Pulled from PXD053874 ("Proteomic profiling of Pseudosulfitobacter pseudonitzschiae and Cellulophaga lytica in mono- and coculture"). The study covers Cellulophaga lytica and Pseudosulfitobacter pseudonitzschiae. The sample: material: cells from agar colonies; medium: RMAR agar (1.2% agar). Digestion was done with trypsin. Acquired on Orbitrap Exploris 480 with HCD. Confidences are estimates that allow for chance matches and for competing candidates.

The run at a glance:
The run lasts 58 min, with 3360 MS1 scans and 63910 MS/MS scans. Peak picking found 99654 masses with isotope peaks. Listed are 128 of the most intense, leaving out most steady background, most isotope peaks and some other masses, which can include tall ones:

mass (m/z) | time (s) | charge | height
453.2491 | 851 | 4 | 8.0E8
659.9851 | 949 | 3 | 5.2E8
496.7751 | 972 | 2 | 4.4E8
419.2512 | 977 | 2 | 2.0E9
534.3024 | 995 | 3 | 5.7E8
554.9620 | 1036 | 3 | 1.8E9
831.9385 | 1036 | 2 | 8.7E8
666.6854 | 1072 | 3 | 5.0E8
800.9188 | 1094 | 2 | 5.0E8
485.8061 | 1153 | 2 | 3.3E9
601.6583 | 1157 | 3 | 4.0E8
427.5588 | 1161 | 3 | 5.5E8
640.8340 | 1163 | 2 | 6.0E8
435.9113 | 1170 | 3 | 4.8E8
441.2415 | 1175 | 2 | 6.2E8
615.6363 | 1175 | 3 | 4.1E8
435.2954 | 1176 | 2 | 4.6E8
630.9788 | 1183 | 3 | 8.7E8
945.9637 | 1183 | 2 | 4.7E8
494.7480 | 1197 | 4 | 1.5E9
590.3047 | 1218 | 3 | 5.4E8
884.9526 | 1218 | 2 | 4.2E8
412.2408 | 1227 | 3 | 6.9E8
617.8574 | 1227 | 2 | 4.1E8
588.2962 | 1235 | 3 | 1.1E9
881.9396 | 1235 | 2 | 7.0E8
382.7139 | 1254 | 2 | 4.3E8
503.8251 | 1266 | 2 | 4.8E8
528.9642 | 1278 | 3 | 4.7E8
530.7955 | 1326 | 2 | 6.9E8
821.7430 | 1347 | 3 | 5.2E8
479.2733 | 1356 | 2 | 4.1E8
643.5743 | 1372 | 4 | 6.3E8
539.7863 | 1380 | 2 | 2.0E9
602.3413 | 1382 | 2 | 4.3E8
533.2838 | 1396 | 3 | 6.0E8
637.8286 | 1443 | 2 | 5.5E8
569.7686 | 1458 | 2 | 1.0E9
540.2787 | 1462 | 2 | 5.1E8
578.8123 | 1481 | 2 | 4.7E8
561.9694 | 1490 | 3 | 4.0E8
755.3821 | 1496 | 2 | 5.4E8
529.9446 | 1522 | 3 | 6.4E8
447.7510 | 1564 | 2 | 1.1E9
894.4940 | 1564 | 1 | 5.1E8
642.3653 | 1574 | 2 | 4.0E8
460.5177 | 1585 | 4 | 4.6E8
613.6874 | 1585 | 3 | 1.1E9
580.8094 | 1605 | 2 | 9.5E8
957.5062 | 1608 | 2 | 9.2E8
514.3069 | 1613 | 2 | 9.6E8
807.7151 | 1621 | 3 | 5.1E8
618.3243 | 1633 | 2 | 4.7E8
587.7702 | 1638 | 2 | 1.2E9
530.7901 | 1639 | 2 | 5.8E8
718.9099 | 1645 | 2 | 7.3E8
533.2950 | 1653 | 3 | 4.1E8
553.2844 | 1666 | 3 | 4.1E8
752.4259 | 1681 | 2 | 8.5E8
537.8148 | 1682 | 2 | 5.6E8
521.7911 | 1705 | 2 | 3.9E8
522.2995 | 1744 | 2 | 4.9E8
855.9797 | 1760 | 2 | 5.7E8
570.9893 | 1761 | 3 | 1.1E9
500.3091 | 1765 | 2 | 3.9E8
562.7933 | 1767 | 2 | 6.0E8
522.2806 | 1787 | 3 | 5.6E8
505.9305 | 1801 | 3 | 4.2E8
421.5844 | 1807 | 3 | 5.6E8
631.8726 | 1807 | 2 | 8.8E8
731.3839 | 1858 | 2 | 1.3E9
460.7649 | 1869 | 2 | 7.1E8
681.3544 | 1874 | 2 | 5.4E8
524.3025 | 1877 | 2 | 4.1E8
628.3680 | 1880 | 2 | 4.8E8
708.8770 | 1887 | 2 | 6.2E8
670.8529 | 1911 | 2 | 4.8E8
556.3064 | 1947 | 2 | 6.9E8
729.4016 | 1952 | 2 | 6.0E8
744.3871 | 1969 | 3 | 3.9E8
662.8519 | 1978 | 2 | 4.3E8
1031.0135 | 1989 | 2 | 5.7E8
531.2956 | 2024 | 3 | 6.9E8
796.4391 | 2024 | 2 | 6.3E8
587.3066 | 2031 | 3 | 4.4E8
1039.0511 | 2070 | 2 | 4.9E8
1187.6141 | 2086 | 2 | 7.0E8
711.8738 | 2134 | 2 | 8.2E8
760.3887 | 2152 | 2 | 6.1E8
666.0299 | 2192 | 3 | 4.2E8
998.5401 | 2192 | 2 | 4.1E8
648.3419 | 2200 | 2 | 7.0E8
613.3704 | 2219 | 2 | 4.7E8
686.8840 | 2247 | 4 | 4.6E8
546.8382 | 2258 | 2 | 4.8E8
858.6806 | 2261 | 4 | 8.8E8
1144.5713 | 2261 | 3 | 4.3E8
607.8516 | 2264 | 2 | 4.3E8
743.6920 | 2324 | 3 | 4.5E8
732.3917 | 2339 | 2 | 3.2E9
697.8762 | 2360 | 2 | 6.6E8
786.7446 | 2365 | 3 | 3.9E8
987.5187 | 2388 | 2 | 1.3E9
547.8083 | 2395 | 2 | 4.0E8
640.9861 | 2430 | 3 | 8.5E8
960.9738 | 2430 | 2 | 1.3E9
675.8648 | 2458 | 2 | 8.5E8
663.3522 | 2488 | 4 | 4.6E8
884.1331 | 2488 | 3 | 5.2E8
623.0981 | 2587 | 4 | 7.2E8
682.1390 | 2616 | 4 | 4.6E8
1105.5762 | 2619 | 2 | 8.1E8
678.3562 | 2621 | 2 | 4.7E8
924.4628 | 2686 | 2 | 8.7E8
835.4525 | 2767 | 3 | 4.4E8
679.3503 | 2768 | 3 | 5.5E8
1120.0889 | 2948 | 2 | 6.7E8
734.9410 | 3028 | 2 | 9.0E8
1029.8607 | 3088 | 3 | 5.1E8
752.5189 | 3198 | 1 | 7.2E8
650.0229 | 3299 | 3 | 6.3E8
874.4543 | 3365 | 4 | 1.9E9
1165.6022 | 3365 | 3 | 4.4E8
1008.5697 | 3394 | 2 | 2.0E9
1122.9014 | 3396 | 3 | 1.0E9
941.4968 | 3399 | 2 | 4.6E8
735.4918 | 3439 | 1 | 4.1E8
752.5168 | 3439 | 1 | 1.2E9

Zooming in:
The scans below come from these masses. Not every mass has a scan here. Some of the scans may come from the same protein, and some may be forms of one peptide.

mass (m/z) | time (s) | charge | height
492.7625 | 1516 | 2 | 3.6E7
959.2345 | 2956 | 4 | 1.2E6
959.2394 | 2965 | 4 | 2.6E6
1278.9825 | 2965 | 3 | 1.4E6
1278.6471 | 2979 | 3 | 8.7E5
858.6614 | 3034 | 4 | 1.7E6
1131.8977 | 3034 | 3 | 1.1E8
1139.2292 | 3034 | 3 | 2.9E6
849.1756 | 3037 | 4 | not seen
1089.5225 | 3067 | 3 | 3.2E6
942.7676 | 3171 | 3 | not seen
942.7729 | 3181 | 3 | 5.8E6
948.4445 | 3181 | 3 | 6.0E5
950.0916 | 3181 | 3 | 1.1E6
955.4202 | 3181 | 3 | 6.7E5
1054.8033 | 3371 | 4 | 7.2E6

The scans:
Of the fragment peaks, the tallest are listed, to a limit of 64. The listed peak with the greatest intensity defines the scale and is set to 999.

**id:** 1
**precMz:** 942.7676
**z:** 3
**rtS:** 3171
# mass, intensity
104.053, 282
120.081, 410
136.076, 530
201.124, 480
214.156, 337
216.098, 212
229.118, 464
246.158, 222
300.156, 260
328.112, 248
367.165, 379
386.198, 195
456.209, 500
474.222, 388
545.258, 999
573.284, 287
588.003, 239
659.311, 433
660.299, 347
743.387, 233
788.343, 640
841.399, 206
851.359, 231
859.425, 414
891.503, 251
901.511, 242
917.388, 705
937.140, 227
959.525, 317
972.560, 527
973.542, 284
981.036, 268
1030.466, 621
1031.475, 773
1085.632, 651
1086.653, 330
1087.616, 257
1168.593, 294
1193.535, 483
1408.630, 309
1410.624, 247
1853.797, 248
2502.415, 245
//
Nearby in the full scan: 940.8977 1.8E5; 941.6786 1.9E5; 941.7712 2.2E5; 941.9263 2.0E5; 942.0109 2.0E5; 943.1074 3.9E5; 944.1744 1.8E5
Candidate peptides:
- EVSSAVSQAVSEMLTNYLEENPDDAK | 90%
Source protein: DNA gyrase subunit B (gyrB, F0RGC0)
Fragment ions:
- 104.05: immonium M
- 136.08: immonium Y
- 201.12: a2
- 216.10: internal SQ
- 229.12: b2
- 328.11: internal PDD
- 456.21: b5-H2O
- 474.22: b5
- 545.26: y5
- 573.28: b6
- 659.31: y6
- 788.34: y7
- 841.40: b9-H2O
- 859.43: b9
- 917.39: y8
- 1030.47: y9
- 1031.48: y9 isotope
- 1193.54: y10
- 1408.63: y12

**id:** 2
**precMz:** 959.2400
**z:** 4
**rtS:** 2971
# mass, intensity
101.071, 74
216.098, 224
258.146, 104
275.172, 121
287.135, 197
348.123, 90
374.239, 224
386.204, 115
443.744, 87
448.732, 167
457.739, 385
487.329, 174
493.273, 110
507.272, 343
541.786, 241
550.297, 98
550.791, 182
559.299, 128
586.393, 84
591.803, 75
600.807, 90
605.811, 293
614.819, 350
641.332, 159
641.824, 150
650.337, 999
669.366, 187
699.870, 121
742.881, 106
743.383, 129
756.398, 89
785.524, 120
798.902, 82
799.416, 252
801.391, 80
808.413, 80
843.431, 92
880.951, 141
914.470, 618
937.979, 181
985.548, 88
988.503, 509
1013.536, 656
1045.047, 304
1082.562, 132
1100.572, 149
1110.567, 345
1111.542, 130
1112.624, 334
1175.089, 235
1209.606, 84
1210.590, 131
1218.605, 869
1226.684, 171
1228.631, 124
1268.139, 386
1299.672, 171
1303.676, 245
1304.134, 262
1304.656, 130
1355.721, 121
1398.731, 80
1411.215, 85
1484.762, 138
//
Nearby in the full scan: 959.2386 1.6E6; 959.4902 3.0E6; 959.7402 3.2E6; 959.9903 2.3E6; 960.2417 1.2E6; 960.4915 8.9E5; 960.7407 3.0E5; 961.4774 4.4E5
Candidate peptides:
- LGNREVSSAVSQAVSEMLTNYLEENPDDAKVIVQK | 99%
Source protein: DNA gyrase subunit B (gyrB, F0RGC0)
Fragment ions:
- 101.07: immonium Q
- 216.10: internal SQ
- 258.15: y2-NH3
- 275.17: y2
- 287.14: internal SQA
- 348.12: internal SEM
- 374.24: y3
- 386.20: internal AVSQ
- 448.73: b9-H2O++
- 457.74: b9++
- 487.33: y4
- 507.27: b10++
- 541.79: b11-H2O++
- 550.79: b11++
- 586.39: y5
- 605.81: b12-H2O++
- 614.82: b12++
- 641.33: b13-H2O++
- 641.82: b13-NH3++
- 650.34: b13++
- 669.37: b6
- 699.87: b14++
- 742.88: y13++
- 743.38: b15++
- 756.40: b7
- 785.52: y7
- 798.90: b16-H2O++
- 799.42: y14++
- 843.43: b8
- 880.95: y15++
- 914.47: b9
- 937.98: y16++
- 985.55: a10
- 988.50: y17++
- 1013.54: b10
- 1045.05: y18++
- 1082.56: b11-H2O
- 1100.57: b11
- 1110.57: y19++
- 1112.62: y10
- 1175.09: y20++
- 1209.61: y21-H2O++
- 1218.61: y21++
- 1226.68: y11
- 1228.63: b12
- 1268.14: y22++
- 1299.67: b13
- 1355.72: y12
- 1398.73: b14
- 1411.22: y25++
- 1484.76: y13

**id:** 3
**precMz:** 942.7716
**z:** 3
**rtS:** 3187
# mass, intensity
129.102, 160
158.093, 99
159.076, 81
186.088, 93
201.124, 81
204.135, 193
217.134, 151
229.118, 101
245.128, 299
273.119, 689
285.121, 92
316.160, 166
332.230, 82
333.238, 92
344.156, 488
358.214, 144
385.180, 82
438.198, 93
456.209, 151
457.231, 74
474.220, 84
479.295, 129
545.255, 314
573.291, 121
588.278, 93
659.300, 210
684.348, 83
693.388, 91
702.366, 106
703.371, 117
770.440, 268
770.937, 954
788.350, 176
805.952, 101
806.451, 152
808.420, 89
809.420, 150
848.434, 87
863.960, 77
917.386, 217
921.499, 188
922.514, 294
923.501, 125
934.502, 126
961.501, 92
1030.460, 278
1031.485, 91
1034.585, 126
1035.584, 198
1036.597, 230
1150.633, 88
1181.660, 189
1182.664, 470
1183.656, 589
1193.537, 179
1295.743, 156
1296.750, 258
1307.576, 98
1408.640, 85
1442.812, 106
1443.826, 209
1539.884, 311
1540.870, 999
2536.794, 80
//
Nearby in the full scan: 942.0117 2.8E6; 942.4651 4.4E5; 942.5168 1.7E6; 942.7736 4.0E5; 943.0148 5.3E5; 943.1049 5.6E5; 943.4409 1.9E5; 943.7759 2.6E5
The same precursor as scan 1 and at about the same time. Recurring here: that scan's b6, y5, y6, y7, y8, y9, y10 and y12.
Candidate peptides:
- EVSSAVSQAVSEMLTNYLEENPDDAK | 90%
Source protein: DNA gyrase subunit B (gyrB, F0RGC0)
Fragment ions:
- 129.10: y1-H2O
- 201.12: a2
- 229.12: b2
- 456.21: b5-H2O
- 474.22: b5
- 545.26: y5
- 573.29: b6
- 659.30: y6
- 788.35: y7
- 917.39: y8
- 1030.46: y9
- 1193.54: y10
- 1307.58: y11
- 1408.64: y12
Apparently also in the isolation window: SANAPFIFLIDDVFKGK, charge 2, m/z 941.51; its peaks: b2 159.08, y2 204.14, b3 273.12, y3 332.23, b4 344.16, y4 479.30, b6 588.28, y7 808.42, b8 848.43, y8 921.50, y9 1034.59, y10 1181.66

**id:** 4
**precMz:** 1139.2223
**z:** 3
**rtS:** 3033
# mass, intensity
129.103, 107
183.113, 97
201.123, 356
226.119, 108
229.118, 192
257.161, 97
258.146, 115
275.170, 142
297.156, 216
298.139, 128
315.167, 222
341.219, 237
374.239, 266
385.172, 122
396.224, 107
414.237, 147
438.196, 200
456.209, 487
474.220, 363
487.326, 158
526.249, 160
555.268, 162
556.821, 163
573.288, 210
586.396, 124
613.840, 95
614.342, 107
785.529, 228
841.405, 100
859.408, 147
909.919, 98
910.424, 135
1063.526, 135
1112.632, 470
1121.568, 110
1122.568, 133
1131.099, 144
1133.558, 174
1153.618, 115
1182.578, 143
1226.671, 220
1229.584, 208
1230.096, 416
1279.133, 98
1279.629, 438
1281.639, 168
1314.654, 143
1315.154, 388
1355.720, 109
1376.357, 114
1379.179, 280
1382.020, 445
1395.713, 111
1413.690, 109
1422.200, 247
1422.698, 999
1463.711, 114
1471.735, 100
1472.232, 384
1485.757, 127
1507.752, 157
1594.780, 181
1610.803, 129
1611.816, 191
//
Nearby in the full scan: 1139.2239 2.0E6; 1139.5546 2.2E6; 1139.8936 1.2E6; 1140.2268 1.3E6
Candidate peptides:
- EVSSAVSQAVSEMLTNYLEENPDDAKVIVQK and a sodium ion in place of a proton (+21.982 Da), position not fixed by the fragments | 40%
Source protein: DNA gyrase subunit B (gyrB, F0RGC0), if the peptide is right
Fragment ions:
- 129.10: y1-H2O
- 201.12: a2
- 229.12: b2
- 257.16: y2-H2O
- 258.15: y2-NH3
- 275.17: y2
- 297.16: internal VSQ-H2O
- 298.14: b3-H2O
- 315.17: internal VSQ
- 341.22: internal IVQ
- 374.24: y3
- 385.17: b4-H2O
- 414.24: internal DAKV
- 456.21: b5-H2O
- 474.22: b5
- 487.33: y4
- 555.27: b6-H2O
- 556.82: y10++
- 573.29: b6
- 586.40: y5
- 613.84: y11++
- 614.34: y11++ isotope
- 785.53: y7
- 841.41: b9-H2O
- 859.41: b9
- 1112.63: y10
- 1133.56: precursor-NH3+++
- 1226.67: y11
- 1229.58: y21++
- 1279.13: y22++
- 1314.65: y23++
- 1315.15: y23++ isotope
- 1355.72: y12
- 1413.69: y25-NH3++
- 1422.20: y25++
- 1471.74: y26++

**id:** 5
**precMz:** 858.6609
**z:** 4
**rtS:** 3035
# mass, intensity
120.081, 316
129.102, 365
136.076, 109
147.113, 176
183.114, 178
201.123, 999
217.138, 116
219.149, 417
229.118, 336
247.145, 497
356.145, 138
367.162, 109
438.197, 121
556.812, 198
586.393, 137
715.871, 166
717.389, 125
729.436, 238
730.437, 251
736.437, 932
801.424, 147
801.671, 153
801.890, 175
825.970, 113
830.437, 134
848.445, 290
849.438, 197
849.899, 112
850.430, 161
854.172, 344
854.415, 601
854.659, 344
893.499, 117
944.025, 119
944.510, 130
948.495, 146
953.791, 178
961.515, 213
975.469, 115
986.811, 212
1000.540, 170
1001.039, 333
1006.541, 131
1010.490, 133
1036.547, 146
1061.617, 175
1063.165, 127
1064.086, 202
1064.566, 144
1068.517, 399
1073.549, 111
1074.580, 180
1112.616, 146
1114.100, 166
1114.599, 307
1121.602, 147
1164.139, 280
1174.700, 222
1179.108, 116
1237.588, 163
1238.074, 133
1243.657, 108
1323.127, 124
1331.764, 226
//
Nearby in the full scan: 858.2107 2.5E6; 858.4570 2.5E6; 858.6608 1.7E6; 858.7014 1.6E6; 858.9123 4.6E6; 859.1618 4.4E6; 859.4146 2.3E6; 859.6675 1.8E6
Candidate peptides:
- EVSSAVSQAVSEMLTNYLEENPDDAKVIVQK and a calcium ion in place of two protons (+37.947 Da), position not fixed by the fragments | 25%
Source protein: DNA gyrase subunit B (gyrB, F0RGC0), if the peptide is right
Fragment ions:
- 129.10: y1-H2O
- 136.08: immonium Y
- 147.11: y1
- 201.12: a2
- 229.12: b2
- 556.81: y10++
- 586.39: y5
- 854.17: precursor-H2O++++
- 854.42: precursor-NH3++++
- 854.66: precursor-NH3++++ isotope
- 953.79: y25+++
- 986.81: y26+++
- 1010.49: y27+++
- 1036.55: y18-NH3++
- 1068.52: y29+++
- 1112.62: y10
- 1237.59: y21++

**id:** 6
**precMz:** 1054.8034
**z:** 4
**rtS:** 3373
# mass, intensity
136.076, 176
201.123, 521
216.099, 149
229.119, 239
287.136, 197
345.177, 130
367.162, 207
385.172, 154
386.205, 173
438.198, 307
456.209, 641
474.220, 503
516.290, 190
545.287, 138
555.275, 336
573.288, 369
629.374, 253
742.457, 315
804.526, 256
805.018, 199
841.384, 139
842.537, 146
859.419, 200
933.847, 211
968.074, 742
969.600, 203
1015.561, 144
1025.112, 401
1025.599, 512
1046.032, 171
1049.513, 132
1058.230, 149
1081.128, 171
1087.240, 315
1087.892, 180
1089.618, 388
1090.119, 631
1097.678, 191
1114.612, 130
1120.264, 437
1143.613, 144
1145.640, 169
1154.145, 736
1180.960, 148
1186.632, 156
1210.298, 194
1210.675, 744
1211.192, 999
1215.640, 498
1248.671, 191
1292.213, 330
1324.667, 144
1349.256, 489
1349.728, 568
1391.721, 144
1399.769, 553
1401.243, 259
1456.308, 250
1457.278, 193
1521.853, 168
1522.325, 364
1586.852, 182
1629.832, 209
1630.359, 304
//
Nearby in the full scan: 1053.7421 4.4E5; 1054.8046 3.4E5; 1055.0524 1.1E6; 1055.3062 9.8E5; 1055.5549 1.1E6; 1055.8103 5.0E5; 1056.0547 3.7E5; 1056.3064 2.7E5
Compared with scan 3, the neutral mass is about 1389.89 Da heavier. Shared peaks include scan 3's b2, b5 and b6.
Candidate peptides:
- EVSSAVSQAVSEMLTNYLEENPDDAKVIVQKVILAAQAR | 99%
Source protein: DNA gyrase subunit B (gyrB, F0RGC0)
Fragment ions:
- 136.08: immonium Y
- 201.12: a2
- 216.10: internal SQ
- 229.12: b2
- 287.14: internal SQA
- 345.18: internal VSSA
- 385.17: b4-H2O
- 386.21: internal AVSQ
- 456.21: b5-H2O
- 474.22: b5
- 516.29: y5
- 555.28: b6-H2O
- 573.29: b6
- 629.37: y6
- 742.46: y7
- 804.53: y15++
- 859.42: b9
- 968.07: y18++
- 1025.11: y19++
- 1089.62: y20++
- 1090.12: y20++ isotope
- 1097.68: y10
- 1143.61: y31+++
- 1145.64: y21-NH3++
- 1154.15: y21++
- 1210.68: y22++
- 1292.21: y23++
- 1349.26: y24++
- 1399.77: y25++
- 1456.31: y26++

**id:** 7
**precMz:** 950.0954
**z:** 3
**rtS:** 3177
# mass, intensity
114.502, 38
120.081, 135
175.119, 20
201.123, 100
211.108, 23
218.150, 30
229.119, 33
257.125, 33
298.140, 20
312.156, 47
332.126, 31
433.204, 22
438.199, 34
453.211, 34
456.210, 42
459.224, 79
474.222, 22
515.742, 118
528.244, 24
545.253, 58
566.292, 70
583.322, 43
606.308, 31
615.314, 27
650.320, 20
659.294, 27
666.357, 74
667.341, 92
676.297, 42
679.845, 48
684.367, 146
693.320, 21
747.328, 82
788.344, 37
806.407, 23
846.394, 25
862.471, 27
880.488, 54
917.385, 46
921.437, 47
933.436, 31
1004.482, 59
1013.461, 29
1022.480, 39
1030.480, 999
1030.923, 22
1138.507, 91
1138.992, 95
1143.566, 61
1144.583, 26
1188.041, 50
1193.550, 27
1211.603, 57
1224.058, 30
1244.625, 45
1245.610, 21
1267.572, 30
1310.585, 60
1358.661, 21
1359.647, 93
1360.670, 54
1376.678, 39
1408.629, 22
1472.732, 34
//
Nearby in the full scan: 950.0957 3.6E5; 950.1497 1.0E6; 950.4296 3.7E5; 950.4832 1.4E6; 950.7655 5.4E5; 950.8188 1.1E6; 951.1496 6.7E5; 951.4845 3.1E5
Candidate peptides:
- EVSSAVSQAVSEMLTNYLEENPDDAK with a sodium ion in place of a proton (+21.982 Da); the site is not settled | 40%
Source protein: DNA gyrase subunit B (gyrB, F0RGC0), if the peptide is right
Fragment ions:
- 201.12: a2
- 211.11: b2-H2O
- 218.15: y2
- 229.12: b2
- 298.14: b3-H2O
- 456.21: b5-H2O
- 474.22: b5
- 515.74: y9++
- 545.25: y5
- 659.29: y6
- 788.34: y7
- 917.39: y8
- 1013.46: y9-NH3
- 1030.48: y9
- 1138.51: y20++
- 1188.04: y21++
- 1193.55: y10
- 1310.59: y24++
- 1408.63: y12

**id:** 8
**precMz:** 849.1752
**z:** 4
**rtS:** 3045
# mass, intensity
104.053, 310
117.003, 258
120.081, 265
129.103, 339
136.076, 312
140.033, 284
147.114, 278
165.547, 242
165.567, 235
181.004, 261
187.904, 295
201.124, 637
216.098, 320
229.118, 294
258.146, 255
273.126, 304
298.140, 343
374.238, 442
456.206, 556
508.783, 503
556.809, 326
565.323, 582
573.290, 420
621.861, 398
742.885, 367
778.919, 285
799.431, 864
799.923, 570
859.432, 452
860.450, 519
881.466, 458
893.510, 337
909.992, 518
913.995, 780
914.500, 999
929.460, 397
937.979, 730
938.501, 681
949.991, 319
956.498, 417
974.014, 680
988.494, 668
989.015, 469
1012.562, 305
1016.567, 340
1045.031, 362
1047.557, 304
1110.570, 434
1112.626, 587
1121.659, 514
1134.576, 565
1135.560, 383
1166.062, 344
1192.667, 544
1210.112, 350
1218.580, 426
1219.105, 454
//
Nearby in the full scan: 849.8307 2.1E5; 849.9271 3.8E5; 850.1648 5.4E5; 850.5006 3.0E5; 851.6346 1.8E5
Against scan 2, this peptide measures about 440.26 Da lighter. Shared peaks include that scan's y10, y13++, y14++, y16++, y17++, y18++, y19++ and y21++. Shifted by that mass: scan 2's b10 to 573.29 (b6 here), b13 to 859.43 (b9 here).
Candidate peptides:
- EVSSAVSQAVSEMLTNYLEENPDDAKVIVQK | 90%
Source protein: DNA gyrase subunit B (gyrB, F0RGC0)
Fragment ions:
- 104.05: immonium M
- 129.10: y1-H2O
- 136.08: immonium Y
- 147.11: y1
- 201.12: a2
- 216.10: internal SQ
- 229.12: b2
- 258.15: y2-NH3
- 298.14: b3-H2O
- 374.24: y3
- 456.21: b5-H2O
- 556.81: y10++
- 573.29: b6
- 742.89: y13++
- 799.43: y14++
- 859.43: b9
- 929.46: y16-NH3++
- 937.98: y16++
- 988.49: y17++
- 1045.03: y18++
- 1110.57: y19++
- 1112.63: y10
- 1166.06: y20-H2O++
- 1210.11: y21-NH3++
- 1218.58: y21++

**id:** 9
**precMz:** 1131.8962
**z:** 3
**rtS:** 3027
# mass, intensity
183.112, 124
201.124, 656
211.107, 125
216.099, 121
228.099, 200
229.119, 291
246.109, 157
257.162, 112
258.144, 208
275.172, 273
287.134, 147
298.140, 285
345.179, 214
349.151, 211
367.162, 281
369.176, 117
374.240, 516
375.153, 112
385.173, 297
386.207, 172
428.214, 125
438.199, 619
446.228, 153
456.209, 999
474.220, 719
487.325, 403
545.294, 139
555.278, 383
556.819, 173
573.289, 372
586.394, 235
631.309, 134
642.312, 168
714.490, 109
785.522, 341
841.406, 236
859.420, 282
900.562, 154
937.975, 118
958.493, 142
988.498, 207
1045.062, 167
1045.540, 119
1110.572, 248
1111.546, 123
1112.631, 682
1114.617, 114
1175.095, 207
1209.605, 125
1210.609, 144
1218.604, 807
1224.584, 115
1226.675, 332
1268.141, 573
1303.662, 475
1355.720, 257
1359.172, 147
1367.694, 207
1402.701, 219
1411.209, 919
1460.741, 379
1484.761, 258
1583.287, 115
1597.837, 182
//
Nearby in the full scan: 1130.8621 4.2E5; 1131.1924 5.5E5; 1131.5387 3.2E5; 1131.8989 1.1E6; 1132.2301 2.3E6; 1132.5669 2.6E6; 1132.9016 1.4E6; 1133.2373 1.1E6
Same neutral mass as scan 8, in a different charge state and at about the same time. The peaks in common include scan 8's b9, y3, y10, y10++, y16++, y17++, y19++ and y21++.
Candidate peptides:
- EVSSAVSQAVSEMLTNYLEENPDDAKVIVQK | 99%
Source protein: DNA gyrase subunit B (gyrB, F0RGC0)
Fragment ions:
- 201.12: a2
- 211.11: b2-H2O
- 216.10: internal SQ
- 228.10: internal SSA-H2O
- 229.12: b2
- 246.11: internal SSA
- 257.16: y2-H2O
- 258.14: y2-NH3
- 275.17: y2
- 287.13: internal SQA
- 298.14: b3-H2O
- 345.18: internal VSSA
- 374.24: y3
- 385.17: b4-H2O
- 386.21: internal AVSQ
- 446.23: a5
- 456.21: b5-H2O
- 474.22: b5
- 487.33: y4
- 545.29: a6
- 555.28: b6-H2O
- 556.82: y10++
- 573.29: b6
- 586.39: y5
- 642.31: b7-H2O
- 714.49: y6
- 785.52: y7
- 841.41: b9-H2O
- 859.42: b9
- 900.56: y8
- 937.98: y16++
- 958.49: b10
- 988.50: y17++
- 1045.06: y18++
- 1110.57: y19++
- 1112.63: y10
- 1175.10: y20++
- 1209.61: y21-H2O++
- 1218.60: y21++
- 1226.68: y11
- 1268.14: y22++
- 1303.66: y23++
- 1355.72: y12
- 1359.17: y24-NH3++
- 1367.69: y24++
- 1402.70: y25-NH3++
- 1411.21: y25++
- 1460.74: y26++
- 1484.76: y13
- 1583.29: y29++
- 1597.84: y14

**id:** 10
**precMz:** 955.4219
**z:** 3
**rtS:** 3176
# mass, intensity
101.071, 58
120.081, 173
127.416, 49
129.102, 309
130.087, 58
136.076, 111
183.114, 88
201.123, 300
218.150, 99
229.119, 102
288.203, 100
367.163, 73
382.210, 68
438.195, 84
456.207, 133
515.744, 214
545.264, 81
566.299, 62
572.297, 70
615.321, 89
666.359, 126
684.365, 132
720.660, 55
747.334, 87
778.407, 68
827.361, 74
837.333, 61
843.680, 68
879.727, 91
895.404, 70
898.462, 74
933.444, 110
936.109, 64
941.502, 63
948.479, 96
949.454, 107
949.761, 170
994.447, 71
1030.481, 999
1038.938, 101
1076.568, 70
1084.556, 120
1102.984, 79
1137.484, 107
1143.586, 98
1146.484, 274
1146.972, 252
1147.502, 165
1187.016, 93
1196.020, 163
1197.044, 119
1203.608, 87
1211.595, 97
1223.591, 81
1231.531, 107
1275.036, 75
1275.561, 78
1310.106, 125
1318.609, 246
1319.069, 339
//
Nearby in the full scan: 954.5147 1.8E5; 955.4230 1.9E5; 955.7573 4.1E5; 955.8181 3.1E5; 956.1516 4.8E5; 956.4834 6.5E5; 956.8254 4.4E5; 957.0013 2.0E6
Candidate peptides:
- EVSSAVSQAVSEMLTNYLEENPDDAK, carrying a calcium ion in place of two protons (+37.947 Da) at an undetermined site | 40%
Source protein: DNA gyrase subunit B (gyrB, F0RGC0), if the peptide is right
Fragment ions:
- 101.07: immonium Q
- 129.10: y1-H2O
- 130.09: y1-NH3
- 136.08: immonium Y
- 201.12: a2
- 218.15: y2
- 229.12: b2
- 456.21: b5-H2O
- 515.74: y9++
- 545.26: y5
- 949.76: precursor-NH3+++
- 1030.48: y9
- 1038.94: y18++
- 1102.98: y19++
- 1137.48: y20-H2O++
- 1146.48: y20++
- 1187.02: y21-H2O++
- 1196.02: y21++
- 1231.53: y22++
- 1275.04: y23++

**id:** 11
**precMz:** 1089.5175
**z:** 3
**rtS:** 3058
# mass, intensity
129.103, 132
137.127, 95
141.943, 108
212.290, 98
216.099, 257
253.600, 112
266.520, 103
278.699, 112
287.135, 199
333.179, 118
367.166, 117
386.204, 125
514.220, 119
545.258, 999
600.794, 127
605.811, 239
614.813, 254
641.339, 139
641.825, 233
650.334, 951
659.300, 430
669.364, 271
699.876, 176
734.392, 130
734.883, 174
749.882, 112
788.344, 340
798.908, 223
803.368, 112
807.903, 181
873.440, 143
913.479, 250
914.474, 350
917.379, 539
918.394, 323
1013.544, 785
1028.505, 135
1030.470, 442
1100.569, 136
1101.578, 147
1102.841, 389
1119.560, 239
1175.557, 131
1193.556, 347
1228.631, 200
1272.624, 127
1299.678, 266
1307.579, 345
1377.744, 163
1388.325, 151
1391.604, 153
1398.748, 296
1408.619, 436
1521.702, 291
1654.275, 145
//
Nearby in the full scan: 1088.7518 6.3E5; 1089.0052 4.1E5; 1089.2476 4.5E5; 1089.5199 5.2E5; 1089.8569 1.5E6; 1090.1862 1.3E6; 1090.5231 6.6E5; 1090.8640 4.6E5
Compared with scan 3, this peptide measures about 440.24 Da heavier. Recurring here: that scan's y5, y6, y7, y8, y9, y11 and y12. Shifted by that mass: scan 3's b2 to 669.36 (b6 here), b5 to 914.47 (b9 here), b6 to 1013.54 (b10 here).
Candidate peptides:
- LGNREVSSAVSQAVSEMLTNYLEENPDDAK | 90%
Source protein: DNA gyrase subunit B (gyrB, F0RGC0)
Fragment ions:
- 129.10: y1-H2O
- 216.10: internal SQ
- 287.14: internal SQA
- 333.18: y3
- 386.20: internal AVSQ
- 545.26: y5
- 605.81: b12-H2O++
- 614.81: b12++
- 641.34: b13-H2O++
- 641.83: b13-NH3++
- 650.33: b13++
- 659.30: y6
- 669.36: b6
- 699.88: b14++
- 734.39: b15-H2O++
- 734.88: b15-NH3++
- 788.34: y7
- 798.91: b16-H2O++
- 807.90: b16++
- 873.44: b17++
- 914.47: b9
- 917.38: y8
- 1013.54: b10
- 1028.51: b20-H2O++
- 1030.47: y9
- 1100.57: b11
- 1101.58: b11 isotope
- 1228.63: b12
- 1299.68: b13
- 1307.58: y11
- 1391.60: y12-NH3
- 1398.75: b14
- 1408.62: y12
- 1521.70: y13

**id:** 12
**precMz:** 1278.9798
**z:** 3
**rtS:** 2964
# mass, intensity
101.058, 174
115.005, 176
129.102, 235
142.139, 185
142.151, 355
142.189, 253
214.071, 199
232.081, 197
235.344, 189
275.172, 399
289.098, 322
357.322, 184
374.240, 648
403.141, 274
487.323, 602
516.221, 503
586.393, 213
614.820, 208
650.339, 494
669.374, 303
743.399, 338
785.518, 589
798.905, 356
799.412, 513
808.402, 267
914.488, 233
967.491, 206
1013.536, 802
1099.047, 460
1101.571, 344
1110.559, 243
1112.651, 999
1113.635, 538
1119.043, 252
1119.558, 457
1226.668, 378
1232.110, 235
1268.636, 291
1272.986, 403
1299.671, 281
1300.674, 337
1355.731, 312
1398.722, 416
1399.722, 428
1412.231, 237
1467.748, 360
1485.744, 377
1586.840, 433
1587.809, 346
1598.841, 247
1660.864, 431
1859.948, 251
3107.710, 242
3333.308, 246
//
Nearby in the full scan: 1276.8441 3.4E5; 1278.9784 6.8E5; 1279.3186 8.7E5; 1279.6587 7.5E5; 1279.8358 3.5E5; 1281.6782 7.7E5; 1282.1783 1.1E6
Candidate peptides:
- LGNREVSSAVSQAVSEMLTNYLEENPDDAKVIVQK with an M+1 precursor | 70%
- LGNREVSSAVSQAVSEMLTN[+0.9840]YLEENPDDAKVIVQK | 10%
- LGNREVSSAVSQAVSEMLTNYLEEN[+0.9840]PDDAKVIVQK | 10%
Source protein: DNA gyrase subunit B (gyrB, F0RGC0)
Fragment ions (best match):
- 129.10: y1-H2O
- 275.17: y2
- 374.24: y3
- 487.32: y4
- 586.39: y5
- 614.82: b12++
- 650.34: b13++
- 669.37: b6
- 743.40: b15++
- 785.52: y7
- 798.91: b16-H2O++
- 799.41: y14++
- 1013.54: b10
- 1101.57: y19-H2O++
- 1110.56: y19++
- 1112.65: y10
- 1119.04: b21++
- 1226.67: y11
- 1272.99: precursor-NH3+++
- 1299.67: b13
- 1300.67: b13 isotope
- 1355.73: y12
- 1398.72: b14
- 1399.72: b14 isotope
- 1467.75: b15-H2O
- 1485.74: b15

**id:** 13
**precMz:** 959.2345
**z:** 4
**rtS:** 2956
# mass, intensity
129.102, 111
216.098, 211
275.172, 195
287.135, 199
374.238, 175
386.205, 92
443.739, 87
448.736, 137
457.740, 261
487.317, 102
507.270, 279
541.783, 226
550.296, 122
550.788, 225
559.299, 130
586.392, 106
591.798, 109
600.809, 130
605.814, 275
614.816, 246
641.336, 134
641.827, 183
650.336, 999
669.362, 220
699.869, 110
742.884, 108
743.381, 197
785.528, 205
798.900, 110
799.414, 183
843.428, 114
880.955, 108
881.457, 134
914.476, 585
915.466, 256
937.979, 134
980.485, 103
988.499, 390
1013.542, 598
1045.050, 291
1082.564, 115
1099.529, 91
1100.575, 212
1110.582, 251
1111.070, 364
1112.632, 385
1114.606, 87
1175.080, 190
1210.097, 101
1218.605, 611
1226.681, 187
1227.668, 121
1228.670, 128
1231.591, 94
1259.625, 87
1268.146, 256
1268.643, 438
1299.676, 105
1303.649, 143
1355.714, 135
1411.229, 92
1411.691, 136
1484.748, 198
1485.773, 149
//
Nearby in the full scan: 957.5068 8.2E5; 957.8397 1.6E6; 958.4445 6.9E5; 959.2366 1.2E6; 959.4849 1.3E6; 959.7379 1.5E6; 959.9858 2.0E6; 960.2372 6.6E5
Same precursor as scan 2 and at about the same time. Recurring here: scan 2's y15++, y16++, y17++, y18++, y19++, y20++, y21++ and y22++.
Candidate peptides:
- LGNREVSSAVSQAVSEMLTNYLEENPDDAKVIVQK | 99%
Source protein: DNA gyrase subunit B (gyrB, F0RGC0)
Fragment ions:
- 129.10: y1-H2O
- 216.10: internal SQ
- 275.17: y2
- 287.14: internal SQA
- 374.24: y3
- 386.21: internal AVSQ
- 448.74: b9-H2O++
- 457.74: b9++
- 487.32: y4
- 507.27: b10++
- 541.78: b11-H2O++
- 550.79: b11++
- 586.39: y5
- 605.81: b12-H2O++
- 614.82: b12++
- 641.34: b13-H2O++
- 641.83: b13-NH3++
- 650.34: b13++
- 669.36: b6
- 699.87: b14++
- 742.88: y13++
- 743.38: b15++
- 785.53: y7
- 798.90: b16-H2O++
- 799.41: y14++
- 843.43: b8
- 880.96: y15++
- 881.46: y15++ isotope
- 914.48: b9
- 937.98: y16++
- 980.49: b19++
- 988.50: y17++
- 1013.54: b10
- 1045.05: y18++
- 1082.56: b11-H2O
- 1100.58: b11
- 1110.58: y19++
- 1112.63: y10
- 1175.08: y20++
- 1210.10: y21-NH3++
- 1218.61: y21++
- 1226.68: y11
- 1231.59: b23-NH3++
- 1259.63: y22-NH3++
- 1268.15: y22++
- 1268.64: y22++ isotope
- 1299.68: b13
- 1303.65: y23++
- 1355.71: y12
- 1484.75: y13
- 1485.77: b15

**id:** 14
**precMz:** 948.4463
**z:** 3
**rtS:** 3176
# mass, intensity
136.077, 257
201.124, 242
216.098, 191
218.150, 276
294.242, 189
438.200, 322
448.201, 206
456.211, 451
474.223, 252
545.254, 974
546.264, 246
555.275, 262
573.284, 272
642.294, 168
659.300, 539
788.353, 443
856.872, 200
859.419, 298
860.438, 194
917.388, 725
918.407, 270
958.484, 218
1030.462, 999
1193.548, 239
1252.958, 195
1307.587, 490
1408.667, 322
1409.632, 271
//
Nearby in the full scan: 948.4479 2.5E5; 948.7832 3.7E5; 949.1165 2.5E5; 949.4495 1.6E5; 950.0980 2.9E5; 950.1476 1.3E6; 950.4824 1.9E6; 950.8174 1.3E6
Candidate peptides:
- EVSSAVSQAVSEM[+15.9949]LTNYLEENPDDAK with an M+1 precursor | 90%
Source protein: DNA gyrase subunit B (gyrB, F0RGC0)
Fragment ions:
- 136.08: immonium Y
- 201.12: a2
- 216.10: internal SQ
- 218.15: y2
- 448.20: y4
- 456.21: b5-H2O
- 474.22: b5
- 545.25: y5
- 555.28: b6-H2O
- 573.28: b6
- 659.30: y6
- 788.35: y7
- 859.42: b9
- 917.39: y8
- 958.48: b10
- 1030.46: y9
- 1193.55: y10
- 1307.59: y11

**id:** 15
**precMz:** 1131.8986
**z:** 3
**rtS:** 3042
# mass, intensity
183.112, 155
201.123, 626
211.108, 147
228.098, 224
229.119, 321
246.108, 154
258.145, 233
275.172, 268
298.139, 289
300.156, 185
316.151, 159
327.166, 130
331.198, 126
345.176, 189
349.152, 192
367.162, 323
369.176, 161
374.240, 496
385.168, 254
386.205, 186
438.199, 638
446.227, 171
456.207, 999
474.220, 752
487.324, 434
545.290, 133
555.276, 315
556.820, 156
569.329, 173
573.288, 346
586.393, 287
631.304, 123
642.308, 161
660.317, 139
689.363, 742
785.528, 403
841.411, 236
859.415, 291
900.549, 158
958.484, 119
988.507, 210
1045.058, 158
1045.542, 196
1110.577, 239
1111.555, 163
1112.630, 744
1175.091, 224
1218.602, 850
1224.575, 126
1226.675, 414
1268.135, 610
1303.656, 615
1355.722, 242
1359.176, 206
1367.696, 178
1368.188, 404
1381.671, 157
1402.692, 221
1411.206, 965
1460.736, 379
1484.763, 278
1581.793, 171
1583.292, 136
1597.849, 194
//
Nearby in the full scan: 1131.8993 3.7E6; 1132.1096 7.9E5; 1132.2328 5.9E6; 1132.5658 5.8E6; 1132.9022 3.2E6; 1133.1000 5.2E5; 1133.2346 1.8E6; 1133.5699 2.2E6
Same neutral mass as scan 8, at another charge and at about the same time. Recurring here: scan 8's b6, b9, y3, y10, y10++, y17++, y19++ and y21++.
Candidate peptides:
- EVSSAVSQAVSEMLTNYLEENPDDAKVIVQK | 99%
Source protein: DNA gyrase subunit B (gyrB, F0RGC0)
Fragment ions:
- 201.12: a2
- 211.11: b2-H2O
- 228.10: internal SSA-H2O
- 229.12: b2
- 246.11: internal SSA
- 258.15: y2-NH3
- 275.17: y2
- 298.14: b3-H2O
- 316.15: b3
- 345.18: internal VSSA
- 374.24: y3
- 385.17: b4-H2O
- 386.21: internal AVSQ
- 446.23: a5
- 456.21: b5-H2O
- 474.22: b5
- 487.32: y4
- 545.29: a6
- 555.28: b6-H2O
- 556.82: y10++
- 573.29: b6
- 586.39: y5
- 642.31: b7-H2O
- 660.32: b7
- 785.53: y7
- 841.41: b9-H2O
- 859.42: b9
- 900.55: y8
- 958.48: b10
- 988.51: y17++
- 1110.58: y19++
- 1112.63: y10
- 1175.09: y20++
- 1218.60: y21++
- 1226.68: y11
- 1268.14: y22++
- 1303.66: y23++
- 1355.72: y12
- 1359.18: y24-NH3++
- 1367.70: y24++
- 1368.19: y24++ isotope
- 1402.69: y25-NH3++
- 1411.21: y25++
- 1460.74: y26++
- 1484.76: y13
- 1583.29: y29++
- 1597.85: y14
Apparently also in the isolation window: IADVGLISLSEDFTIPNFPSK, charge 2, m/z 1132.10; its peaks: b3 300.16, y3 331.20, b6 569.33, y6 689.36, y12 1381.67

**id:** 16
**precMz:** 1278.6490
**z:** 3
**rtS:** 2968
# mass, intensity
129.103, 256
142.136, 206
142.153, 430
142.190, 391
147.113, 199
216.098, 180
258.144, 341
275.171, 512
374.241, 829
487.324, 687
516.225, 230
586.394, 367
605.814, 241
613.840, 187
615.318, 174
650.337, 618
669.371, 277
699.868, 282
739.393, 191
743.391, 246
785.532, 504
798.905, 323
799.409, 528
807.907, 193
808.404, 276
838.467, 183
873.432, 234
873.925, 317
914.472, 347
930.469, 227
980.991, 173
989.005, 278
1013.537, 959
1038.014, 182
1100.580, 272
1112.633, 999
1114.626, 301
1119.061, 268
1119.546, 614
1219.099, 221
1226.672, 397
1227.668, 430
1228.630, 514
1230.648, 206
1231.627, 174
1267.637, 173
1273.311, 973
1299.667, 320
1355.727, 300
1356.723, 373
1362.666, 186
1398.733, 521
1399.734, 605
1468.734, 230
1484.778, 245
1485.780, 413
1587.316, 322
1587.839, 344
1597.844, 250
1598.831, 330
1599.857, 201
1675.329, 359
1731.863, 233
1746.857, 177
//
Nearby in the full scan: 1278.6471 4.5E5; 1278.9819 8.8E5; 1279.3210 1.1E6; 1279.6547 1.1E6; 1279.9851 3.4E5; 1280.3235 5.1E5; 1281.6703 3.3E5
The same neutral mass as scan 2, in a different charge state and at about the same time. Shared peaks include scan 2's y3, y4, y5, y7, y10, y11, y12 and y13.
Candidate peptides:
- LGNREVSSAVSQAVSEMLTNYLEENPDDAKVIVQK | 99%
Source protein: DNA gyrase subunit B (gyrB, F0RGC0)
Fragment ions:
- 129.10: y1-H2O
- 147.11: y1
- 216.10: internal SQ
- 258.14: y2-NH3
- 275.17: y2
- 374.24: y3
- 487.32: y4
- 586.39: y5
- 605.81: b12-H2O++
- 613.84: y11++
- 650.34: b13++
- 669.37: b6
- 699.87: b14++
- 743.39: b15++
- 785.53: y7
- 798.91: b16-H2O++
- 799.41: b16-H2O++ isotope
- 807.91: b16++
- 808.40: b16++ isotope
- 873.43: b17++
- 914.47: b9
- 1013.54: b10
- 1100.58: b11
- 1112.63: y10
- 1119.06: b21++
- 1226.67: y11
- 1227.67: y11 isotope
- 1228.63: b12
- 1299.67: b13
- 1355.73: y12
- 1356.72: y12 isotope
- 1398.73: b14
- 1399.73: b14 isotope
- 1468.73: b15-NH3
- 1484.78: y13
- 1485.78: b15
- 1597.84: y14

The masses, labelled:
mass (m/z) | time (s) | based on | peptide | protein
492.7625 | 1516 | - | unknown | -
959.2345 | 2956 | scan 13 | LGNREVSSAVSQAVSEMLTNYLEENPDDAKVIVQK | gyrB
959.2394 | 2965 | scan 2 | LGNREVSSAVSQAVSEMLTNYLEENPDDAKVIVQK | gyrB
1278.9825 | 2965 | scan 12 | LGNREVSSAVSQAVSEMLTNYLEENPDDAKVIVQK with an M+1 precursor (uncertain) | gyrB
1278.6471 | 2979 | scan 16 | LGNREVSSAVSQAVSEMLTNYLEENPDDAKVIVQK | gyrB
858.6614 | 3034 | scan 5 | EVSSAVSQAVSEMLTNYLEENPDDAKVIVQK with a calcium ion in place of two protons (+37.947 Da); the site is not settled (only a guess) | gyrB, if the peptide is right
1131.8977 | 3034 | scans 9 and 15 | EVSSAVSQAVSEMLTNYLEENPDDAKVIVQK | gyrB
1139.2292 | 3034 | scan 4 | EVSSAVSQAVSEMLTNYLEENPDDAKVIVQK and a sodium ion in place of a proton (+21.982 Da), position not fixed by the fragments (only a guess) | gyrB, if the peptide is right
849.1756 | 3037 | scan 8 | EVSSAVSQAVSEMLTNYLEENPDDAKVIVQK | gyrB
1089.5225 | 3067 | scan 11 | LGNREVSSAVSQAVSEMLTNYLEENPDDAK | gyrB
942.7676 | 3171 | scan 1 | EVSSAVSQAVSEMLTNYLEENPDDAK | gyrB
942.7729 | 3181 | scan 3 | EVSSAVSQAVSEMLTNYLEENPDDAK | gyrB
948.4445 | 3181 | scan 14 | EVSSAVSQAVSEM[+15.9949]LTNYLEENPDDAK with an M+1 precursor | gyrB
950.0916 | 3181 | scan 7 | EVSSAVSQAVSEMLTNYLEENPDDAK with a sodium ion in place of a proton (+21.982 Da) (unlocalised) (only a guess) | gyrB, if the peptide is right
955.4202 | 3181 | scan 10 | EVSSAVSQAVSEMLTNYLEENPDDAK plus a calcium ion in place of two protons (+37.947 Da), site not determined (only a guess) | gyrB, if the peptide is right
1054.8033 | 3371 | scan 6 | EVSSAVSQAVSEMLTNYLEENPDDAKVIVQKVILAAQAR | gyrB

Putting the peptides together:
- Scans 1, 2, 3, 6, 8, 9, 11, 12, 13, 14, 15 and 16: 5 peptides of DNA gyrase subunit B (gyrB, F0RGC0). These scans cover residues 350-392 of its 646 residues. Scans 4, 5, 7 and 10 may belong here too.